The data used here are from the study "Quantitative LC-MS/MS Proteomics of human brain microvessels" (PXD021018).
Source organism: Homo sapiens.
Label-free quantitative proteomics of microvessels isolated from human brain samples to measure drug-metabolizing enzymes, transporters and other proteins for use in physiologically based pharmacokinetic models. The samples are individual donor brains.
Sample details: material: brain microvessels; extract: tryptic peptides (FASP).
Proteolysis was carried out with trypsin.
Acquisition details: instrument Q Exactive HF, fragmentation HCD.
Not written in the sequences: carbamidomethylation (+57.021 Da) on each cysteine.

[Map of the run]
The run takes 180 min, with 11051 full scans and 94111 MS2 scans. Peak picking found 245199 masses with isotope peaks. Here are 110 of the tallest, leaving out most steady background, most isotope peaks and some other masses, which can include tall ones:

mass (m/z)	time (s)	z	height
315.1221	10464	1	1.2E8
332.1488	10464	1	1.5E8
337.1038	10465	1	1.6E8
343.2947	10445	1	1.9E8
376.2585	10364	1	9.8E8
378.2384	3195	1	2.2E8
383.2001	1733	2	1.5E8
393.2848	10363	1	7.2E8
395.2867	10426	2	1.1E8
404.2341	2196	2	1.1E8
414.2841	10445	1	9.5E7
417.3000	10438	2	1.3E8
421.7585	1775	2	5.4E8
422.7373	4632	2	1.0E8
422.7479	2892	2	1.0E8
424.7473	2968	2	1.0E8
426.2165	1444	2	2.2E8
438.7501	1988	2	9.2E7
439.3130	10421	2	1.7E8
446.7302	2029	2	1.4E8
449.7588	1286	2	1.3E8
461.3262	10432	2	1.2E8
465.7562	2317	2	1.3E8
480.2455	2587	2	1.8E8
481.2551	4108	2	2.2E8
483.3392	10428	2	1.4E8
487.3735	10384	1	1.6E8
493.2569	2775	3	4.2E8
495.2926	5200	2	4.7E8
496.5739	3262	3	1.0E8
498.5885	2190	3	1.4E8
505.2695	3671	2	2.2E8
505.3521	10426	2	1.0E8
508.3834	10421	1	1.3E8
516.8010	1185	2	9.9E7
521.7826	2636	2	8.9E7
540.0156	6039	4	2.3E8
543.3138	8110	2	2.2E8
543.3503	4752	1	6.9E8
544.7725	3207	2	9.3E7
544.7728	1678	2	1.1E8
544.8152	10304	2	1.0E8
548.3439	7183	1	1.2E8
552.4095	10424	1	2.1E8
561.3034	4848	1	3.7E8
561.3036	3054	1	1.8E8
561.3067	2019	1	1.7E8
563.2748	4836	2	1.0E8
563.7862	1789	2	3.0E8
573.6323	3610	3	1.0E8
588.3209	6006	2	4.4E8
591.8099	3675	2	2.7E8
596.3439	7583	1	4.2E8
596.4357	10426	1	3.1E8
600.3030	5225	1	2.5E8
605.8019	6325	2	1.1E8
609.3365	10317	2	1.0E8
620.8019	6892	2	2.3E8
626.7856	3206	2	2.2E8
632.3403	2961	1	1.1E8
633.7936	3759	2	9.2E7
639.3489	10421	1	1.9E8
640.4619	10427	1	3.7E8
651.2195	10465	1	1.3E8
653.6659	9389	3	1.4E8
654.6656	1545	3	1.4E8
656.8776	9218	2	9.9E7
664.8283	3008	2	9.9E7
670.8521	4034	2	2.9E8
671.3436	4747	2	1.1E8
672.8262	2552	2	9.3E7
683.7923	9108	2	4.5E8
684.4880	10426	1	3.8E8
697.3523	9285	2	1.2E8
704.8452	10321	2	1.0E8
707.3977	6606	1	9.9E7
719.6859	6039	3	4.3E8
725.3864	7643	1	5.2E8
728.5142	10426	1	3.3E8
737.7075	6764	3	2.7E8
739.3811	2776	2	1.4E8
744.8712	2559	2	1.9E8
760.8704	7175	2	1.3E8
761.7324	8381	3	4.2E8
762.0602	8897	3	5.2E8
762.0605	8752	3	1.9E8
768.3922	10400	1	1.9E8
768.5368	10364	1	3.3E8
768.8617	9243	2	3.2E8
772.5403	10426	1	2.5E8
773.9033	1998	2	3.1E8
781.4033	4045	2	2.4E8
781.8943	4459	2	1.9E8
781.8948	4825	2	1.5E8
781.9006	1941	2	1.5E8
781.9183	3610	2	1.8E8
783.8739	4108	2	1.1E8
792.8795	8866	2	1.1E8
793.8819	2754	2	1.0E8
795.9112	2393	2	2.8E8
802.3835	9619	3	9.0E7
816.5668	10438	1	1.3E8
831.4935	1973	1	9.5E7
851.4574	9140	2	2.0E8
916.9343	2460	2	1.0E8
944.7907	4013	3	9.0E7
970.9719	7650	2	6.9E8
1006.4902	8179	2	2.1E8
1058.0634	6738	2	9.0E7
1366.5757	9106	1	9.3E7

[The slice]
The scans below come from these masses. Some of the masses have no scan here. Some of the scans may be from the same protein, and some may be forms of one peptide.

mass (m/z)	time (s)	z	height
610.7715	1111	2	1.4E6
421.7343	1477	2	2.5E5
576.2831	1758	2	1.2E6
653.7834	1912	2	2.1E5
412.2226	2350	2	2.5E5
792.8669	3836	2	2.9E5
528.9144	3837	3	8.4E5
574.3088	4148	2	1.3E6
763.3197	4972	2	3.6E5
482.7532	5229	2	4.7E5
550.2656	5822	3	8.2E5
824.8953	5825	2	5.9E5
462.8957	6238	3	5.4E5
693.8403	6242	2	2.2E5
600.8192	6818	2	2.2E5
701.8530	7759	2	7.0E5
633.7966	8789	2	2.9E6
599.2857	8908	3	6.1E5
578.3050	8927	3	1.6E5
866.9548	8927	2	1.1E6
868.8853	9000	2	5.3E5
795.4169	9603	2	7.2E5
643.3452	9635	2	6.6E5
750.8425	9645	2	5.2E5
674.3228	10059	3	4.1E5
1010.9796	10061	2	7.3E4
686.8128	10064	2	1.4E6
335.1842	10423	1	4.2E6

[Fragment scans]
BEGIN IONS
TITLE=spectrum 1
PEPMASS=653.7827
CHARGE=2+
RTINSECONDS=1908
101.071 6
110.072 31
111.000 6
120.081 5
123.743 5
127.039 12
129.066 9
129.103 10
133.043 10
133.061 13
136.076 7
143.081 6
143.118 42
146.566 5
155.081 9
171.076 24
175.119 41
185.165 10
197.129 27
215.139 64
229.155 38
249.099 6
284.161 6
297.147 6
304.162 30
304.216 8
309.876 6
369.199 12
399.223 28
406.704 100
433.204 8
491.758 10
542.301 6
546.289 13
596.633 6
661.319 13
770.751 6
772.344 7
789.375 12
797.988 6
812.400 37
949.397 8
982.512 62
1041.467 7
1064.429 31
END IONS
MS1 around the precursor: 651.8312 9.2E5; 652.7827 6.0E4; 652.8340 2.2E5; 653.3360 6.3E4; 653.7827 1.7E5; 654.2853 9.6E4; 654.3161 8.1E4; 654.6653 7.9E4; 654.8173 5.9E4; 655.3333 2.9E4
Call: EIDCQDLEER
Certainty: 99%
Source protein: Spectrin beta chain, erythrocytic (SPTB, P11277)
Peak assignments: 101.071 is Imm-Q, 133.043 is Imm-C(cam), 175.119 is y1, 215.139 is a2, 304.162 is y2, 433.204 is y3, 546.289 is y4, 661.319 is y5, 772.344 is y6-17, 789.375 is y6, 949.397 is y7, 1064.429 is y8

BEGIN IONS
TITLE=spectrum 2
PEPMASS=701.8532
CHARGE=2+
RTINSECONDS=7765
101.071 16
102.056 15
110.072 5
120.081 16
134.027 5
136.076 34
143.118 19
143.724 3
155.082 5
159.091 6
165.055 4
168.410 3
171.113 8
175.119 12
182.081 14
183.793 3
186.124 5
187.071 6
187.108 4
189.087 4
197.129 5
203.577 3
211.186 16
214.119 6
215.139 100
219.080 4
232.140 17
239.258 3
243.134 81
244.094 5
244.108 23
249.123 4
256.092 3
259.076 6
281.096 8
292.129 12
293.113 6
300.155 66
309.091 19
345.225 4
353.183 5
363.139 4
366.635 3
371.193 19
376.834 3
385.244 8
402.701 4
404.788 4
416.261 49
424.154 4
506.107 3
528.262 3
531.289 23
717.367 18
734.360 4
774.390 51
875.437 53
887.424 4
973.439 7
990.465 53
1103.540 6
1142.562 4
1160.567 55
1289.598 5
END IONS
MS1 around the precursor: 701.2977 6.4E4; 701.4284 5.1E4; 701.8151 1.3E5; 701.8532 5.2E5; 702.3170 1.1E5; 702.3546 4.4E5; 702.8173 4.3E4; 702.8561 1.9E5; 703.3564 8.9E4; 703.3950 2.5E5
Call: LEGLDTGWN[+0.9840]ALGR
Certainty: 99%
Source protein: Spectrin beta chain, erythrocytic (SPTB, P11277)
Peak assignments: 102.056 is Imm-E, 143.118 is internal GL-28, 159.091 is Imm-W, 171.113 is internal GL, 175.119 is y1, 187.071 is internal EG, 215.139 is a2, 232.140 is y2, 243.134 is b2, 244.108 is internal GW, 300.155 is b3, 345.225 is y3, 416.261 is y4, 528.262 is b5, 531.289 is y5, 717.367 is y6, 774.390 is y7, 875.437 is y8, 973.439 is y9-17, 990.465 is y9, 1103.540 is y10, 1142.562 is y11-18, 1160.567 is y11

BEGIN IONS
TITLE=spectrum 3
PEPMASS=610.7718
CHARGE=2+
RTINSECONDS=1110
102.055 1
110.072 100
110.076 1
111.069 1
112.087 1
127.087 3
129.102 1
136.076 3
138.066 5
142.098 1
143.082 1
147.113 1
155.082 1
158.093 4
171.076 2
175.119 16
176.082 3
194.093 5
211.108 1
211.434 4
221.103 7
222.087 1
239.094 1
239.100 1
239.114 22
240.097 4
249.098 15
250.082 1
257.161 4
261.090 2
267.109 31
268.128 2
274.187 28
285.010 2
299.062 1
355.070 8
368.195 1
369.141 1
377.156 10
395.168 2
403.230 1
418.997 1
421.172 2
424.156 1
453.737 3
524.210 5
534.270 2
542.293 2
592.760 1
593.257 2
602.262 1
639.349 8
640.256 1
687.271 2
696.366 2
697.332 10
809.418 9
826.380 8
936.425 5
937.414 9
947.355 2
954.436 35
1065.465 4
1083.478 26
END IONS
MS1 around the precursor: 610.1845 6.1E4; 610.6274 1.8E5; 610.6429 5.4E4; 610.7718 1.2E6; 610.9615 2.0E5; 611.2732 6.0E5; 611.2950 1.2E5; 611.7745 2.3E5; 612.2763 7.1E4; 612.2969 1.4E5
Call: HEQEYMEVR
Certainty: 99%
Source protein: Transmembrane emp24 domain-containing protein 2 (TMED2, Q15363)
Peak assignments: 102.055 is Imm-E, 110.072 is Imm-H, 112.087 is Imm-R-17, 136.076 is Imm-Y, 158.093 is y1-17, 175.119 is y1, 239.114 is a2, 249.098 is b2-18, 257.161 is y2-17, 261.090 is internal ME, 267.109 is b2, 274.187 is y2, 377.156 is b3-18, 395.168 is b3, 403.230 is y3, 421.172 is internal QEY, 424.156 is internal EYM, 524.210 is b4, 534.270 is y4, 602.262 is precursor-17(2+), 687.271 is b5, 697.332 is y5, 826.380 is y6, 936.425 is y7-18, 937.414 is y7-17, 947.355 is b7, 954.436 is y7, 1065.465 is y8-18, 1083.478 is y8

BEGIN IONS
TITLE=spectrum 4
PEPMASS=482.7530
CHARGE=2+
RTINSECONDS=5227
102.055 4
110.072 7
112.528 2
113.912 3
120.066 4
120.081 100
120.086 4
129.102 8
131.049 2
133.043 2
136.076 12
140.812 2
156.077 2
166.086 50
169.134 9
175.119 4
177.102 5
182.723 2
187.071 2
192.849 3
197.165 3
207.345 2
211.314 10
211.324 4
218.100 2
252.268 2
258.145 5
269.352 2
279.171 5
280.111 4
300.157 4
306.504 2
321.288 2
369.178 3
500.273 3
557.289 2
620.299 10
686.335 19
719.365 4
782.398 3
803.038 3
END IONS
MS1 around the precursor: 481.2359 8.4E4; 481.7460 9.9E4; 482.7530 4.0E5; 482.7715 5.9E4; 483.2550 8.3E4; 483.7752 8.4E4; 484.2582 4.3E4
Call: KEELGELF
Certainty: 98%
Source protein: Spectrin beta chain, erythrocytic (SPTB, P11277)
Peak assignments: 102.055 is Imm-E, 120.081 is Imm-F, 166.086 is y1, 187.071 is internal GE, 258.145 is b2, 279.171 is y2, 300.157 is internal ELG, 369.178 is b3-18, 500.273 is b4, 557.289 is b5, 686.335 is b6, 782.398 is b7-17

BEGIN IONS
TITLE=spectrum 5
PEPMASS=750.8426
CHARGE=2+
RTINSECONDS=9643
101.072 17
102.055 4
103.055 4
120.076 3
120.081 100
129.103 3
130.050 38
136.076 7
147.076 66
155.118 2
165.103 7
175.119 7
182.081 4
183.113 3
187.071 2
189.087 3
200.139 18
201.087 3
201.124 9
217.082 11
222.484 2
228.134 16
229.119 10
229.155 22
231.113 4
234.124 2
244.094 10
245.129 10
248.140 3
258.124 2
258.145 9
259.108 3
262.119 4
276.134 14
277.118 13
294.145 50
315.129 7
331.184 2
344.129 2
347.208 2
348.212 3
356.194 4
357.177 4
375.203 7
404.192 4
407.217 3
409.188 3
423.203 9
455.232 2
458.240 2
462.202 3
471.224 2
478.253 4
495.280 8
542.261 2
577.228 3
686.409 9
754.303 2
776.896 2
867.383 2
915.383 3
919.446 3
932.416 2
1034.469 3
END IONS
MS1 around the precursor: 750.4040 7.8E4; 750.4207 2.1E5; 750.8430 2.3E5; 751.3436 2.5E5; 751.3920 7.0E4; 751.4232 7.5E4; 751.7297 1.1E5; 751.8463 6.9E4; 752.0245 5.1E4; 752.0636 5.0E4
Call: NLQDAENFFQFQ
Certainty: 99%
Source protein: Spectrin beta chain, erythrocytic (SPTB, P11277)
Peak assignments: 101.072 is Imm-Q, 102.055 is Imm-E, 120.081 is Imm-F, 130.050 is y1-17, 147.076 is y1, 187.071 is internal DA, 200.139 is a2, 201.087 is internal AE, 228.134 is b2, 234.124 is internal NF-28, 244.094 is internal QD, 262.119 is internal NF, 276.134 is y2-18, 277.118 is y2-17, 294.145 is y2, 315.129 is internal QDA, 356.194 is b3, 357.177 is internal LQD, 404.192 is y3-18, 409.188 is internal NFF, 423.203 is internal FFQ, 462.202 is internal AENF, 471.224 is b4, 542.261 is b5, 915.383 is b8-17, 932.416 is b8

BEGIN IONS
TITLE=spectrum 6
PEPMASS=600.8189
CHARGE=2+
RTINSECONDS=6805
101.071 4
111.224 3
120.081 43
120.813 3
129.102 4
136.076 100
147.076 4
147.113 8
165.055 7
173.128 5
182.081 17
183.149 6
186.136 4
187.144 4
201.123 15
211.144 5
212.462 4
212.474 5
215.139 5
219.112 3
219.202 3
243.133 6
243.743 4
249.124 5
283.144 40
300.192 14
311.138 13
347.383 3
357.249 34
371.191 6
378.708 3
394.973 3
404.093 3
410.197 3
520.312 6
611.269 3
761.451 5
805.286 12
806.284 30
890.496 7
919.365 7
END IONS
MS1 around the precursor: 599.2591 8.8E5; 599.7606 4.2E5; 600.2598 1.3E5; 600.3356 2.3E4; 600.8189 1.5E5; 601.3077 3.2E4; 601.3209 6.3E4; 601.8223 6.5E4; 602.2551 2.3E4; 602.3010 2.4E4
Call: YFEIQYPLK
Certainty: 98%
Source protein: Leucyl-cystinyl aminopeptidase (LNPEP, Q9UIQ6)
Peak assignments: 101.071 is Imm-Q, 120.081 is Imm-F, 129.102 is y1-18, 136.076 is Imm-Y, 147.113 is y1, 183.149 is internal PL-28, 211.144 is internal PL, 215.139 is internal EI-28, 243.133 is internal EI, 283.144 is a2, 311.138 is b2, 357.249 is y3, 371.191 is internal EIQ, 520.312 is y4, 761.451 is y6, 890.496 is y7

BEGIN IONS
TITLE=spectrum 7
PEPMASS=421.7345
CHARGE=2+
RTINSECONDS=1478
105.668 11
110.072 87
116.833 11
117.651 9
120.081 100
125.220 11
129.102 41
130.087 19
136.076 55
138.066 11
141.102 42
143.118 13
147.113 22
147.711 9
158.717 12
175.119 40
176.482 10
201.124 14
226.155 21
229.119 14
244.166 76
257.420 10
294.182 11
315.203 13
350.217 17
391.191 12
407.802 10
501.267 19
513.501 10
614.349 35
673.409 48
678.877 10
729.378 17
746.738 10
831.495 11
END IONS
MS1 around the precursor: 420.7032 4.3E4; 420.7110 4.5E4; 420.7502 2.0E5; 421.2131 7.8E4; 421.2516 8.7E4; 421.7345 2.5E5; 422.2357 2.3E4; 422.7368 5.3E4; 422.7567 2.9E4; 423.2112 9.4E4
Call: IDIGEAPK
Certainty: 99%
Source protein: Transmembrane emp24 domain-containing protein 2 (TMED2, Q15363)
Peak assignments: 129.102 is y1-18, 130.087 is y1-17, 147.113 is y1, 201.124 is a2, 226.155 is y2-18, 229.119 is b2, 244.166 is y2, 315.203 is y3, 501.267 is y5, 614.349 is y6, 729.378 is y7

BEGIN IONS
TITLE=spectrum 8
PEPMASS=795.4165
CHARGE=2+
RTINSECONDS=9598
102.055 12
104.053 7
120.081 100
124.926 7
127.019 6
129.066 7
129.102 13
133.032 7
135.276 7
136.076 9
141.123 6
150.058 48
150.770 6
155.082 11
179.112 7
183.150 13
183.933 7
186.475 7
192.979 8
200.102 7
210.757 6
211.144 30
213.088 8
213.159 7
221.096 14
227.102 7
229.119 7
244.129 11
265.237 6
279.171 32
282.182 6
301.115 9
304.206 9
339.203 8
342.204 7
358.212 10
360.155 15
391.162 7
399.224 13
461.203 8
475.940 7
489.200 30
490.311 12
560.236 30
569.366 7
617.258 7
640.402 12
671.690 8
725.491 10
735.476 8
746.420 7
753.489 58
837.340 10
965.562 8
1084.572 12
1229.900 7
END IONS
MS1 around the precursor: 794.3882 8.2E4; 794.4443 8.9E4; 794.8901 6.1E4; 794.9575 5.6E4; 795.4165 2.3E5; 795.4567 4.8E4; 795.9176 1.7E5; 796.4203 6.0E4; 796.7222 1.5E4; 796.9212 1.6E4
Call: KLDLVAIPDFEAGAM
Certainty: 90%
Source protein: Leucyl-cystinyl aminopeptidase (LNPEP, Q9UIQ6)
Peak assignments: 102.055 is Imm-E, 104.053 is Imm-M, 120.081 is Imm-F, 150.058 is y1, 200.102 is internal AGA, 221.096 is y2, 282.182 is internal AIP, 339.203 is b3-18, 342.204 is internal LDL, 360.155 is internal PDF, 399.224 is internal DLVA, 489.200 is internal PDFE, 560.236 is internal PDFEA, 569.366 is b5, 617.258 is internal PDFEAG, 640.402 is b6, 725.491 is a7, 735.476 is b7-18, 753.489 is b7, 837.340 is y8, 965.562 is b9

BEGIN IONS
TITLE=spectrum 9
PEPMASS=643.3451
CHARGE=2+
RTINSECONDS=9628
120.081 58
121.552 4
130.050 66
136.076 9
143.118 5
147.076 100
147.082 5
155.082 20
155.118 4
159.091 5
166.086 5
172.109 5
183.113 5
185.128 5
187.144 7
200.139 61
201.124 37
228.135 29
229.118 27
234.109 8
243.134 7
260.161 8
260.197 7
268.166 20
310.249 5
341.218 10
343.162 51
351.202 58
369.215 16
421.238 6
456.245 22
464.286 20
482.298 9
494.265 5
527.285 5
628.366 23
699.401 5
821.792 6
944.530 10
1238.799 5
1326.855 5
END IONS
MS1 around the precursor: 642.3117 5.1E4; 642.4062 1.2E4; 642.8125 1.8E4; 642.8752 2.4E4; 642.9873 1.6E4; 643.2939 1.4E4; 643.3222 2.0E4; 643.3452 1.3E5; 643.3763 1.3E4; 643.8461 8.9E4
Call: DLNLMAPGLTIQ
Certainty: 99%
Source protein: Erlin-1 (ERLIN1, O75477)
Peak assignments: 130.050 is y1-17, 147.076 is y1, 155.082 is internal PG, 200.139 is internal LN-28, 201.124 is a2, 228.135 is internal LN, 229.118 is b2, 243.134 is y2-17, 260.161 is y2, 268.166 is internal PGL, 341.218 is internal LNL, 343.162 is b3, 369.215 is internal PGLT, 456.245 is b4, 482.298 is internal PGLTI, 628.366 is y6, 699.401 is y7

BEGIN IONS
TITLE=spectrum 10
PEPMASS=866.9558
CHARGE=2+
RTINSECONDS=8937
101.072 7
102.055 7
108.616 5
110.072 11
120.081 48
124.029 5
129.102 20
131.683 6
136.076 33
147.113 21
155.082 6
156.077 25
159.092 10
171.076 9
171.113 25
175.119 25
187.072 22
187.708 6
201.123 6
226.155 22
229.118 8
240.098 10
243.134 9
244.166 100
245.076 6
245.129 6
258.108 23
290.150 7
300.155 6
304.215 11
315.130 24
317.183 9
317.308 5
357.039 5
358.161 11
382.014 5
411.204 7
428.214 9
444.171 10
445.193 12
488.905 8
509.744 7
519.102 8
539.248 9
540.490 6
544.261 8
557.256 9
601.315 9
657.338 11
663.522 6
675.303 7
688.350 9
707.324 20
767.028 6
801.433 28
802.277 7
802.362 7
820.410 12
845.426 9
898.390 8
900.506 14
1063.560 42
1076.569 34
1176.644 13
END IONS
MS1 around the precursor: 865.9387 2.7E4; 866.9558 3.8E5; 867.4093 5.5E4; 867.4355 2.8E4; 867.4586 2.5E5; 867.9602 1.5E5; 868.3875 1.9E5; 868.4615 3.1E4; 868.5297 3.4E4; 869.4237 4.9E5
Call: IGEQELYVISDEIPK
Certainty: 99%
Source protein: Spectrin beta chain, erythrocytic (SPTB, P11277)
Peak assignments: 101.072 is Imm-Q, 102.055 is Imm-E, 129.102 is y1-18, 136.076 is Imm-Y, 147.113 is y1, 171.113 is b2, 226.155 is y2-18, 244.166 is y2, 300.155 is b3, 315.130 is internal GEQ, 358.161 is internal DEI, 428.214 is b4, 444.171 is internal GEQE, 445.193 is internal ISDE, 539.248 is b5-18, 557.256 is b5, 601.315 is y5, 688.350 is y6, 801.433 is y7, 900.506 is y8, 1063.560 is y9, 1176.644 is y10

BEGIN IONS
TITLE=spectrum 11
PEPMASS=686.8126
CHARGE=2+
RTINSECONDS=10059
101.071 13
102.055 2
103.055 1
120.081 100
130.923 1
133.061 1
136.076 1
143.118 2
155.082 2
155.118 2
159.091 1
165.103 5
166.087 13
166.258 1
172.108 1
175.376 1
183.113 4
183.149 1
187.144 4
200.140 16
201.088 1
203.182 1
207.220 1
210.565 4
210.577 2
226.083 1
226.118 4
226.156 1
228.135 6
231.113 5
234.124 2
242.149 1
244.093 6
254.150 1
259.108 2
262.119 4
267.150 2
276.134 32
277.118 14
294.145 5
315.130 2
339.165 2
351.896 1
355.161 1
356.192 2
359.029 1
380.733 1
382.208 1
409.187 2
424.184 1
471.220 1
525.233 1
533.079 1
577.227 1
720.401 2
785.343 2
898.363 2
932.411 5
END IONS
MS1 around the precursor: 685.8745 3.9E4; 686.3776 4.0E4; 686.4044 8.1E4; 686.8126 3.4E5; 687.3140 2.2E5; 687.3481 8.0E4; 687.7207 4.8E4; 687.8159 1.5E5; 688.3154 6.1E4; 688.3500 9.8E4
Relative to scan 5, the neutral mass is about 128.06 Da lighter. Recurring here: scan 5's b2, b3, b4 and b8. Moved by the same mass: that scan's y2 to 166.087 (y1 here).
Call: NLQDAENFFQF
Certainty: 99%
Source protein: Spectrin beta chain, erythrocytic (SPTB, P11277)
Peak assignments: 101.071 is Imm-Q, 102.055 is Imm-E, 120.081 is Imm-F, 166.087 is y1, 200.140 is a2, 201.088 is internal AE, 228.135 is b2, 234.124 is internal NF-28, 242.149 is internal LQ, 244.093 is internal QD, 262.119 is internal NF, 276.134 is y2-18, 277.118 is y2-17, 294.145 is y2, 315.130 is internal QDA, 339.165 is b3-17, 356.192 is b3, 409.187 is internal NFF, 424.184 is y3-17, 471.220 is b4, 525.233 is b5-17, 785.343 is b7, 932.411 is b8

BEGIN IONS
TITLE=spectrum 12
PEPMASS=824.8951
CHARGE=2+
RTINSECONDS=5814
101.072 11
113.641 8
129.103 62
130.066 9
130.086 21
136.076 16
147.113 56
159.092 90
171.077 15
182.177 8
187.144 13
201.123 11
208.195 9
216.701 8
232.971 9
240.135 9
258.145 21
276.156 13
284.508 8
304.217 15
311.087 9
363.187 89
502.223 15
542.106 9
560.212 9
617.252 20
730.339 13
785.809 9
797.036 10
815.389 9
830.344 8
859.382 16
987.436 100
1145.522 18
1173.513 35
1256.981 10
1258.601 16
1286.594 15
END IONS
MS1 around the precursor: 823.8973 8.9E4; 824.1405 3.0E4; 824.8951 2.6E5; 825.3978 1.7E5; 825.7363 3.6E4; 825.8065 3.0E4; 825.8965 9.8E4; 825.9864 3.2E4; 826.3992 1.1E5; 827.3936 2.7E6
Call: RETDDLEQWISEK
Certainty: 99%
Source protein: Spectrin beta chain, erythrocytic (SPTB, P11277)
Peak assignments: 101.072 is Imm-Q, 129.103 is y1-18, 130.086 is y1-17, 147.113 is y1, 159.092 is Imm-W, 201.123 is internal IS, 258.145 is y2-18, 276.156 is y2, 363.187 is y3, 502.223 is b4, 617.252 is b5, 730.339 is b6, 859.382 is b7, 987.436 is b8, 1145.522 is a9, 1173.513 is b9, 1258.601 is a10, 1286.594 is b10

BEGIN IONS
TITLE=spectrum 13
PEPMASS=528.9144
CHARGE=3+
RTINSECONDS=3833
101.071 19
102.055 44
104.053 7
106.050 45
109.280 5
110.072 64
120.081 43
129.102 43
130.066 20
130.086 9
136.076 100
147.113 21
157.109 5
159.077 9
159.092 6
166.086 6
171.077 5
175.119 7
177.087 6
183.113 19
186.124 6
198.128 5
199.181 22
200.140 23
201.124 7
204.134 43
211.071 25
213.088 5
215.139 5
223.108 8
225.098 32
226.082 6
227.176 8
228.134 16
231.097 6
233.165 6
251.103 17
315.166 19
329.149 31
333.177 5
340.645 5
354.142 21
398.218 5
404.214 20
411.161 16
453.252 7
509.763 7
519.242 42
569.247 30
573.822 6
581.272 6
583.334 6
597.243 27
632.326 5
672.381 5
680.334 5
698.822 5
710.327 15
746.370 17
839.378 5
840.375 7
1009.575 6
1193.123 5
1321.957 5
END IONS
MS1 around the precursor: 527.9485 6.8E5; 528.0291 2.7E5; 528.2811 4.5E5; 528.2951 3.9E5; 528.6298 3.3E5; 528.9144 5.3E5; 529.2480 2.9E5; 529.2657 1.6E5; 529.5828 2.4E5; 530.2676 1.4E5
Call: SHEGWLENIDAEGK
Certainty: 99%
Source protein: Spectrin beta chain, erythrocytic (SPTB, P11277)
Peak assignments: 102.055 is Imm-E, 110.072 is Imm-H, 129.102 is y1-18, 130.086 is y1-17, 147.113 is y1, 159.092 is Imm-W, 186.124 is y2-18, 204.134 is y2, 225.098 is b2, 315.166 is y3-18, 333.177 is y3, 354.142 is b3, 404.214 is y4, 411.161 is b4, 519.242 is y5, 569.247 is a5, 597.243 is b5, 632.326 is y6, 710.327 is b6, 746.370 is y7, 839.378 is b7

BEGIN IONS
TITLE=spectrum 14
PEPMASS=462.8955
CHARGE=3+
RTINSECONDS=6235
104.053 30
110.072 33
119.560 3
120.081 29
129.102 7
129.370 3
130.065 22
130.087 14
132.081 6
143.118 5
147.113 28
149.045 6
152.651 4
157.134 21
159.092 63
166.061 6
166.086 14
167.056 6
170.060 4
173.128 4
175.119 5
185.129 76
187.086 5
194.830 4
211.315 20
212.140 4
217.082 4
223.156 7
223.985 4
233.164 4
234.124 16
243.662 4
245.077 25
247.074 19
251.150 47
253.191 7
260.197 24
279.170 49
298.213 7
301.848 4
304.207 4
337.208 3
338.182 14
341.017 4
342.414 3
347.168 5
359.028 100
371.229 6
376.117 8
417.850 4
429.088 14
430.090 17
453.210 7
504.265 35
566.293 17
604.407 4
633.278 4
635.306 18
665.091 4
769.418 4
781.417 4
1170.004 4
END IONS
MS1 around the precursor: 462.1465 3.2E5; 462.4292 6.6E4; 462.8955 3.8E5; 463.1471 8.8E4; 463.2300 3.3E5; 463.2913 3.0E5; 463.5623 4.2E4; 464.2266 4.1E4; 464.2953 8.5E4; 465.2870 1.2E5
Call: LHSIDWMDEIK
Certainty: 99%
Source protein: Spectrin beta chain, erythrocytic (SPTB, P11277)
Peak assignments: 104.053 is Imm-M, 110.072 is Imm-H, 129.102 is y1-18, 130.087 is y1-17, 147.113 is y1, 159.092 is Imm-W, 223.156 is a2, 251.150 is b2, 260.197 is y2, 338.182 is b3, 371.229 is y3-18, 376.117 is internal MDE, 453.210 is internal HSID, 504.265 is y4, 566.293 is b5, 635.306 is y5

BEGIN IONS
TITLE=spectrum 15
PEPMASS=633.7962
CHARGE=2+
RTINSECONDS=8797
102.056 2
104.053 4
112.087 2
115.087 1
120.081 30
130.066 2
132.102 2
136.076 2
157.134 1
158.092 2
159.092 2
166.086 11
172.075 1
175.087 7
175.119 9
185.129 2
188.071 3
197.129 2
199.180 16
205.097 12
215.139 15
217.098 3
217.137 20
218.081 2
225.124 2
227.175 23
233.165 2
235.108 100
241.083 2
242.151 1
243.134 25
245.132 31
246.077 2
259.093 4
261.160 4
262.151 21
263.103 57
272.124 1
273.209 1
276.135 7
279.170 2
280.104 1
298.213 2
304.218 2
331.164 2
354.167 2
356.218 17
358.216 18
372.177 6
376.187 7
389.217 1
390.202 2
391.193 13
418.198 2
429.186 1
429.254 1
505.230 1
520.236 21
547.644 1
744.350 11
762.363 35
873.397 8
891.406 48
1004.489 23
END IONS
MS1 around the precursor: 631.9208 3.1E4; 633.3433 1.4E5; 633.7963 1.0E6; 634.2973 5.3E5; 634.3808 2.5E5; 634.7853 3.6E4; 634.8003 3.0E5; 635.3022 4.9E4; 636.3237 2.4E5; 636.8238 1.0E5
Call: DFLEELEESR
Certainty: 99%
Source protein: Spectrin beta chain, erythrocytic (SPTB, P11277)
Peak assignments: 102.056 is Imm-E, 112.087 is Imm-R-17, 120.081 is Imm-F, 158.092 is y1-17, 175.119 is y1, 215.139 is internal LE-28, 225.124 is internal LE-18, 233.165 is internal FL-28, 235.108 is a2, 241.083 is internal EE-18, 243.134 is internal LE, 259.093 is internal EE, 261.160 is internal FL, 262.151 is y2, 263.103 is b2, 354.167 is internal LEE-18, 372.177 is internal LEE, 376.187 is b3, 390.202 is internal FLE, 391.193 is y3, 505.230 is b4, 520.236 is y4, 744.350 is y6-18, 762.363 is y6, 873.397 is y7-18, 891.406 is y7, 1004.489 is y8

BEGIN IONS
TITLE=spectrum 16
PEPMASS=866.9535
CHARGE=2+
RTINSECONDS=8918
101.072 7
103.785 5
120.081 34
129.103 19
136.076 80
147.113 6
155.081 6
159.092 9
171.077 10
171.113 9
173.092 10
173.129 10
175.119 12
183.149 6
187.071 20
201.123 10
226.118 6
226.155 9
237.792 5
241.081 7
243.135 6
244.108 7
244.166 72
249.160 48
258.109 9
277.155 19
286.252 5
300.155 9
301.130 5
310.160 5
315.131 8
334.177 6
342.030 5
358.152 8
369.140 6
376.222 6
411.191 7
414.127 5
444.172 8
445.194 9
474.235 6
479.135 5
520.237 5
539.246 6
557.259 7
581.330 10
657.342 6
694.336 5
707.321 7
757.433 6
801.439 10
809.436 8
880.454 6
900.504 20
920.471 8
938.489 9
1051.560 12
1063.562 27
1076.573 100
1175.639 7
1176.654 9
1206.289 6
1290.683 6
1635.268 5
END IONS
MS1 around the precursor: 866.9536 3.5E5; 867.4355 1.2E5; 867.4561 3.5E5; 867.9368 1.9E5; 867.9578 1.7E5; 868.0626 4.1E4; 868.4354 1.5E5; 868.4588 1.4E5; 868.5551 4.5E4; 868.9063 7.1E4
Same precursor as scan 10 and at about the same time. Recurring here: that scan's b3, b5, y1, y2, y7, y8, y9 and y10.
Call: IGEQELYVISDEIPK
Certainty: 99%
Source protein: Spectrin beta chain, erythrocytic (SPTB, P11277)
Peak assignments: 101.072 is Imm-Q, 129.103 is y1-18, 136.076 is Imm-Y, 147.113 is y1, 171.113 is b2, 226.155 is y2-18, 244.166 is y2, 300.155 is b3, 315.131 is internal GEQ, 376.222 is internal LYV, 411.191 is b4-17, 444.172 is internal GEQE, 445.194 is internal ISDE, 539.246 is b5-18, 557.259 is b5, 801.439 is y7, 900.504 is y8, 1063.562 is y9, 1176.654 is y10

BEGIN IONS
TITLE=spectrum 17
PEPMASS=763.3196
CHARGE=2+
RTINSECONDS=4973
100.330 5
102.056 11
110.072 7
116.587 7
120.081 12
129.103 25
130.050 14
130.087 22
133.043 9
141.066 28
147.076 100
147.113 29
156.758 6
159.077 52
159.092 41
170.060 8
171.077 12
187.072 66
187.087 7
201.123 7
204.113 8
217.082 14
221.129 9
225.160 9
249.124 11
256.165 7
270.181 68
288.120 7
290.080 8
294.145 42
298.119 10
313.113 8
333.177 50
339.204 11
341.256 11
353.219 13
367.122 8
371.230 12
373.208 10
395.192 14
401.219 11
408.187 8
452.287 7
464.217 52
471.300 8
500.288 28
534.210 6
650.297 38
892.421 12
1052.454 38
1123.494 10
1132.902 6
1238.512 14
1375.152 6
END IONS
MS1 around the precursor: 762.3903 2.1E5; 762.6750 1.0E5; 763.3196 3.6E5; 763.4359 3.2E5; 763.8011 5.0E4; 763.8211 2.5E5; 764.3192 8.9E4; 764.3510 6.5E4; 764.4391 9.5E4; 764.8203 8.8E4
Call: GETDACELWMGEK
Certainty: 99%
Source protein: Spectrin beta chain, erythrocytic (SPTB, P11277)
Peak assignments: 102.056 is Imm-E, 129.103 is y1-18, 130.087 is y1-17, 133.043 is Imm-C(cam), 147.113 is y1, 159.077 is a2, 159.092 is Imm-W, 187.072 is b2, 217.082 is internal TD, 288.120 is b3, 290.080 is internal CE, 333.177 is y3, 464.217 is y4, 650.297 is y5, 892.421 is y7, 1052.454 is y8, 1123.494 is y9, 1238.512 is y10

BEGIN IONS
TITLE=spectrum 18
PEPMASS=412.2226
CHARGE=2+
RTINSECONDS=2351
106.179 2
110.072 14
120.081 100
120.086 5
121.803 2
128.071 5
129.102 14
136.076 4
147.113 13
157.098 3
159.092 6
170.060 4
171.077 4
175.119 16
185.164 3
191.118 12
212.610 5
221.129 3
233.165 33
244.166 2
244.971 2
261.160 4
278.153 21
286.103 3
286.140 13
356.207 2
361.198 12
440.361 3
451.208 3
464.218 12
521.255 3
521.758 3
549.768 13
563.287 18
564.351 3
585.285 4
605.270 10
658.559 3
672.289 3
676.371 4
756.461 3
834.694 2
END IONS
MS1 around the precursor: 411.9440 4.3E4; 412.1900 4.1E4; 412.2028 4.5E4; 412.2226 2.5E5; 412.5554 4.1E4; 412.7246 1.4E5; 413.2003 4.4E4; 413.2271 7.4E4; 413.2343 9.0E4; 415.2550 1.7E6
Call: FIVGEMK
Certainty: 98%
Source protein: Leucyl-cystinyl aminopeptidase (LNPEP, Q9UIQ6)
Peak assignments: 120.081 is Imm-F, 129.102 is y1-18, 147.113 is y1, 157.098 is internal VG, 233.165 is a2, 261.160 is b2, 278.153 is y2, 286.140 is internal VGE, 464.218 is y4, 563.287 is y5, 676.371 is y6

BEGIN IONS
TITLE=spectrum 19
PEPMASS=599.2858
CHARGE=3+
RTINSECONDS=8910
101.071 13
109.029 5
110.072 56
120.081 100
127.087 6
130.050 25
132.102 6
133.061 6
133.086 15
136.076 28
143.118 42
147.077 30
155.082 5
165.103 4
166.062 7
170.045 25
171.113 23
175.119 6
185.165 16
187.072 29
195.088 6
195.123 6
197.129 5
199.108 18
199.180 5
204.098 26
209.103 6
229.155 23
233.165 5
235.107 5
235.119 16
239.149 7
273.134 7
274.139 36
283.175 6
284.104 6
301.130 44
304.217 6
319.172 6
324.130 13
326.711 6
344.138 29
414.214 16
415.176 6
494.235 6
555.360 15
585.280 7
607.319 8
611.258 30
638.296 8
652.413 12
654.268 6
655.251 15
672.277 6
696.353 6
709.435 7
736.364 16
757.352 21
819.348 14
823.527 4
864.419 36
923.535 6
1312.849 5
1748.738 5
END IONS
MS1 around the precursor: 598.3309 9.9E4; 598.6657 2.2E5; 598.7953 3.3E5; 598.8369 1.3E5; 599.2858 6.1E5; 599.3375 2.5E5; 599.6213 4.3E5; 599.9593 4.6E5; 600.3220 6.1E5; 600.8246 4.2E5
Call: GLDAHLEQIFQEAHGM
Certainty: 99%
Source protein: Spectrin beta chain, erythrocytic (SPTB, P11277)
Peak assignments: 101.071 is Imm-Q, 110.072 is Imm-H, 120.081 is Imm-F, 143.118 is a2, 171.113 is b2, 324.130 is internal DAH, 344.138 is y3, 415.176 is y4, 494.235 is b5, 607.319 is b6, 654.268 is y6-18, 655.251 is y6-17, 672.277 is y6, 736.364 is b7, 819.348 is y7, 864.419 is b8

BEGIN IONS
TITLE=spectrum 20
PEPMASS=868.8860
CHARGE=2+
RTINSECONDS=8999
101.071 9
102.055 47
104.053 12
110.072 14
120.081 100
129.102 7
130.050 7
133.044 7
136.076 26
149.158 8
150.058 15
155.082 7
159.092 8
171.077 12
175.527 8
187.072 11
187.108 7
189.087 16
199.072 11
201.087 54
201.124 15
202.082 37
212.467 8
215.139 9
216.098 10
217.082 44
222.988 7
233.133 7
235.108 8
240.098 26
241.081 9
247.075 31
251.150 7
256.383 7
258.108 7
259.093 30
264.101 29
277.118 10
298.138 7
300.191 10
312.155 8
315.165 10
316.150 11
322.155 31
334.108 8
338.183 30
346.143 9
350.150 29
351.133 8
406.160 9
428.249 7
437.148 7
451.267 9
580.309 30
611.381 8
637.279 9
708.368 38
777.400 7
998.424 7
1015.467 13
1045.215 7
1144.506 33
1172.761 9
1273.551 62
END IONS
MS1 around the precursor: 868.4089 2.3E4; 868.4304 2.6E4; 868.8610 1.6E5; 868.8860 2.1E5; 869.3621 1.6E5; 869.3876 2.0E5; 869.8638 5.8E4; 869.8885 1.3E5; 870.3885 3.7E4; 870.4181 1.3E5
Call: ISHLEQCFEELSNM
Certainty: 99%
Source protein: Spectrin beta chain, erythrocytic (SPTB, P11277)
Peak assignments: 101.071 is Imm-Q, 102.055 is Imm-E, 104.053 is Imm-M, 110.072 is Imm-H, 120.081 is Imm-F, 133.044 is Imm-C(cam), 150.058 is y1, 201.124 is b2, 202.082 is internal SN, 240.098 is internal EQ-18, 241.081 is internal EE-18, 247.075 is y2-17, 251.150 is internal HL, 258.108 is internal EQ, 259.093 is internal EE, 264.101 is y2, 277.118 is internal FE, 315.165 is internal LSN, 334.108 is y3-17, 338.183 is b3, 351.133 is y3, 406.160 is internal FEE, 437.148 is internal CFE, 451.267 is b4, 580.309 is b5, 637.279 is b10(2+), 708.368 is b6, 1015.467 is b8, 1144.506 is b9, 1273.551 is b10

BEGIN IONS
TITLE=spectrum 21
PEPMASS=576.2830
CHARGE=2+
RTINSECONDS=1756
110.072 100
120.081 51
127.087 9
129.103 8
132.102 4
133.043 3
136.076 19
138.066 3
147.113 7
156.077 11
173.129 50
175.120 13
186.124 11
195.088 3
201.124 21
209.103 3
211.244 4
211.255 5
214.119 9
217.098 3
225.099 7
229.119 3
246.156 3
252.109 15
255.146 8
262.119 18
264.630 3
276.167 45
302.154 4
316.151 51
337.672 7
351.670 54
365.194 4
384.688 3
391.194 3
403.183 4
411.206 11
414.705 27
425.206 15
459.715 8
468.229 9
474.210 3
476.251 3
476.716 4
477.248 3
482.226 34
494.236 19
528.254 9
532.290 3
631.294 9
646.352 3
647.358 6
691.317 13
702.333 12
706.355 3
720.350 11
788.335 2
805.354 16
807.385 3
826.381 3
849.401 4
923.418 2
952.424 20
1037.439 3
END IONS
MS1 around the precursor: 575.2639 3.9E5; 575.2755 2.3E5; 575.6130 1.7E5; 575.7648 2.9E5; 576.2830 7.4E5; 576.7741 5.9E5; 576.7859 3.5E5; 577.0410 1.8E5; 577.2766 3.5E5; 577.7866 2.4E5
Call: HNLEHAFNVA
Certainty: 98%
Source protein: Spectrin beta chain, erythrocytic (SPTB, P11277)
Peak assignments: 110.072 is Imm-H, 120.081 is Imm-F, 186.124 is internal NV-28, 209.103 is internal HA, 214.119 is internal NV, 252.109 is b2, 262.119 is internal FN, 316.151 is b5(2+), 351.670 is b6(2+), 365.194 is b3, 425.206 is b7(2+), 482.226 is b8(2+), 494.236 is b4, 631.294 is b5, 702.333 is b6, 849.401 is b7

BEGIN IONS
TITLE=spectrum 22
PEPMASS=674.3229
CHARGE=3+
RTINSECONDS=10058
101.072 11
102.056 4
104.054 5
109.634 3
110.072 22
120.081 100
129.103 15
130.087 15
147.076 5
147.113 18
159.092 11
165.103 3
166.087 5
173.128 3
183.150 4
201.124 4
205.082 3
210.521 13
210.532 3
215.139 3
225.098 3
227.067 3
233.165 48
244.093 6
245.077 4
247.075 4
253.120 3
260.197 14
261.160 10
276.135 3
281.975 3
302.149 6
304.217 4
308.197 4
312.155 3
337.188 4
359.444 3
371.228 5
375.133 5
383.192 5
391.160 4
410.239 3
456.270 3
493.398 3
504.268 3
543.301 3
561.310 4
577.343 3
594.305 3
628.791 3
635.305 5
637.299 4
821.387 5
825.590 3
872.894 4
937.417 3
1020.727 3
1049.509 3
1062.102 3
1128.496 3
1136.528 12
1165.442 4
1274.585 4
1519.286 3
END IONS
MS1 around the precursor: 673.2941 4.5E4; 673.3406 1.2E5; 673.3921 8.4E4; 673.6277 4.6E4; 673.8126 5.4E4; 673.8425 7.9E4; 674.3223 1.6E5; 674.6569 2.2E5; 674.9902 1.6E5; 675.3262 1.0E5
Compared with scan 14, this peptide measures about 634.28 Da heavier. The peaks in common include scan 14's y1, y2, y4 and y5.
Call: LFQDMLHSIDWMDEIK
Certainty: 99%
Source protein: Spectrin beta chain, erythrocytic (SPTB, P11277)
Peak assignments: 101.072 is Imm-Q, 102.056 is Imm-E, 104.054 is Imm-M, 110.072 is Imm-H, 120.081 is Imm-F, 129.103 is y1-18, 130.087 is y1-17, 147.113 is y1, 159.092 is Imm-W, 173.128 is internal SI-28, 201.124 is internal SI, 225.098 is internal HS, 227.067 is internal DE-18, 233.165 is a2, 244.093 is internal QD, 245.077 is internal DE, 247.075 is internal DM, 260.197 is y2, 261.160 is b2, 276.135 is internal FQ, 371.228 is y3-18, 375.133 is internal QDM, 391.160 is internal FQD, 504.268 is y4, 628.791 is y10-17(2+), 635.305 is y5, 637.299 is y10(2+), 821.387 is y6, 1136.528 is y9

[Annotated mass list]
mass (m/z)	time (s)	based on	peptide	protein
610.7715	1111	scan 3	HEQEYMEVR	TMED2
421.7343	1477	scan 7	IDIGEAPK	TMED2
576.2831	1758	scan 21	HNLEHAFNVA	SPTB
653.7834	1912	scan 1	EIDCQDLEER	SPTB
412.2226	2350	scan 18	FIVGEMK	LNPEP
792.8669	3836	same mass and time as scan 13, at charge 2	SHEGWLENIDAEGK	SPTB
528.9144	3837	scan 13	SHEGWLENIDAEGK	SPTB
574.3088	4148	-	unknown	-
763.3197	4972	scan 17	GETDACELWMGEK	SPTB
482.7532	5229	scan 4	KEELGELF	SPTB
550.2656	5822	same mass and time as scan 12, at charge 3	RETDDLEQWISEK	SPTB
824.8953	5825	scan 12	RETDDLEQWISEK	SPTB
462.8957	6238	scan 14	LHSIDWMDEIK	SPTB
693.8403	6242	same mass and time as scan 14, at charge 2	LHSIDWMDEIK	SPTB
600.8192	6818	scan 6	YFEIQYPLK	LNPEP
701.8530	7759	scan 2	LEGLDTGWN[+0.9840]ALGR	SPTB
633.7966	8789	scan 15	DFLEELEESR	SPTB
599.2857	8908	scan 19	GLDAHLEQIFQEAHGM	SPTB
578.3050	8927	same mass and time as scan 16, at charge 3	IGEQELYVISDEIPK	SPTB
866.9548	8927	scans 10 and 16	IGEQELYVISDEIPK	SPTB
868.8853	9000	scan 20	ISHLEQCFEELSNM	SPTB
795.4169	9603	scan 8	KLDLVAIPDFEAGAM	LNPEP
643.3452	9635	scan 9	DLNLMAPGLTIQ	ERLIN1
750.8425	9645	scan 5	NLQDAENFFQFQ	SPTB
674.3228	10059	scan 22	LFQDMLHSIDWMDEIK	SPTB
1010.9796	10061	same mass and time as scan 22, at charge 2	LFQDMLHSIDWMDEIK	SPTB
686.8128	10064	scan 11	NLQDAENFFQF	SPTB
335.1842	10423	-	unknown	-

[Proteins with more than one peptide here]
- Scans 1, 2, 4, 5, 10, 11, 12, 13, 14, 15, 16, 17, 19, 20, 21 and 22: 15 peptides of Spectrin beta chain, erythrocytic (SPTB, P11277). These scans cover residues 232-241, 533-548, 612-625, 688-703, 738-749, 787-796, 855-867, 1143-1155, 1324-1337, 1432-1439, 1549-1558, 1600-1614 and 1697-1709 of its 2137 residues.
- Scans 3 and 7: 2 peptides of Transmembrane emp24 domain-containing protein 2 (TMED2, Q15363). These scans cover residues 110-117 and 146-154 of its 201 residues.
- Scans 6, 8 and 18: 3 peptides of Leucyl-cystinyl aminopeptidase (LNPEP, Q9UIQ6). These scans cover residues 361-367 and 407-430 of its 1025 residues.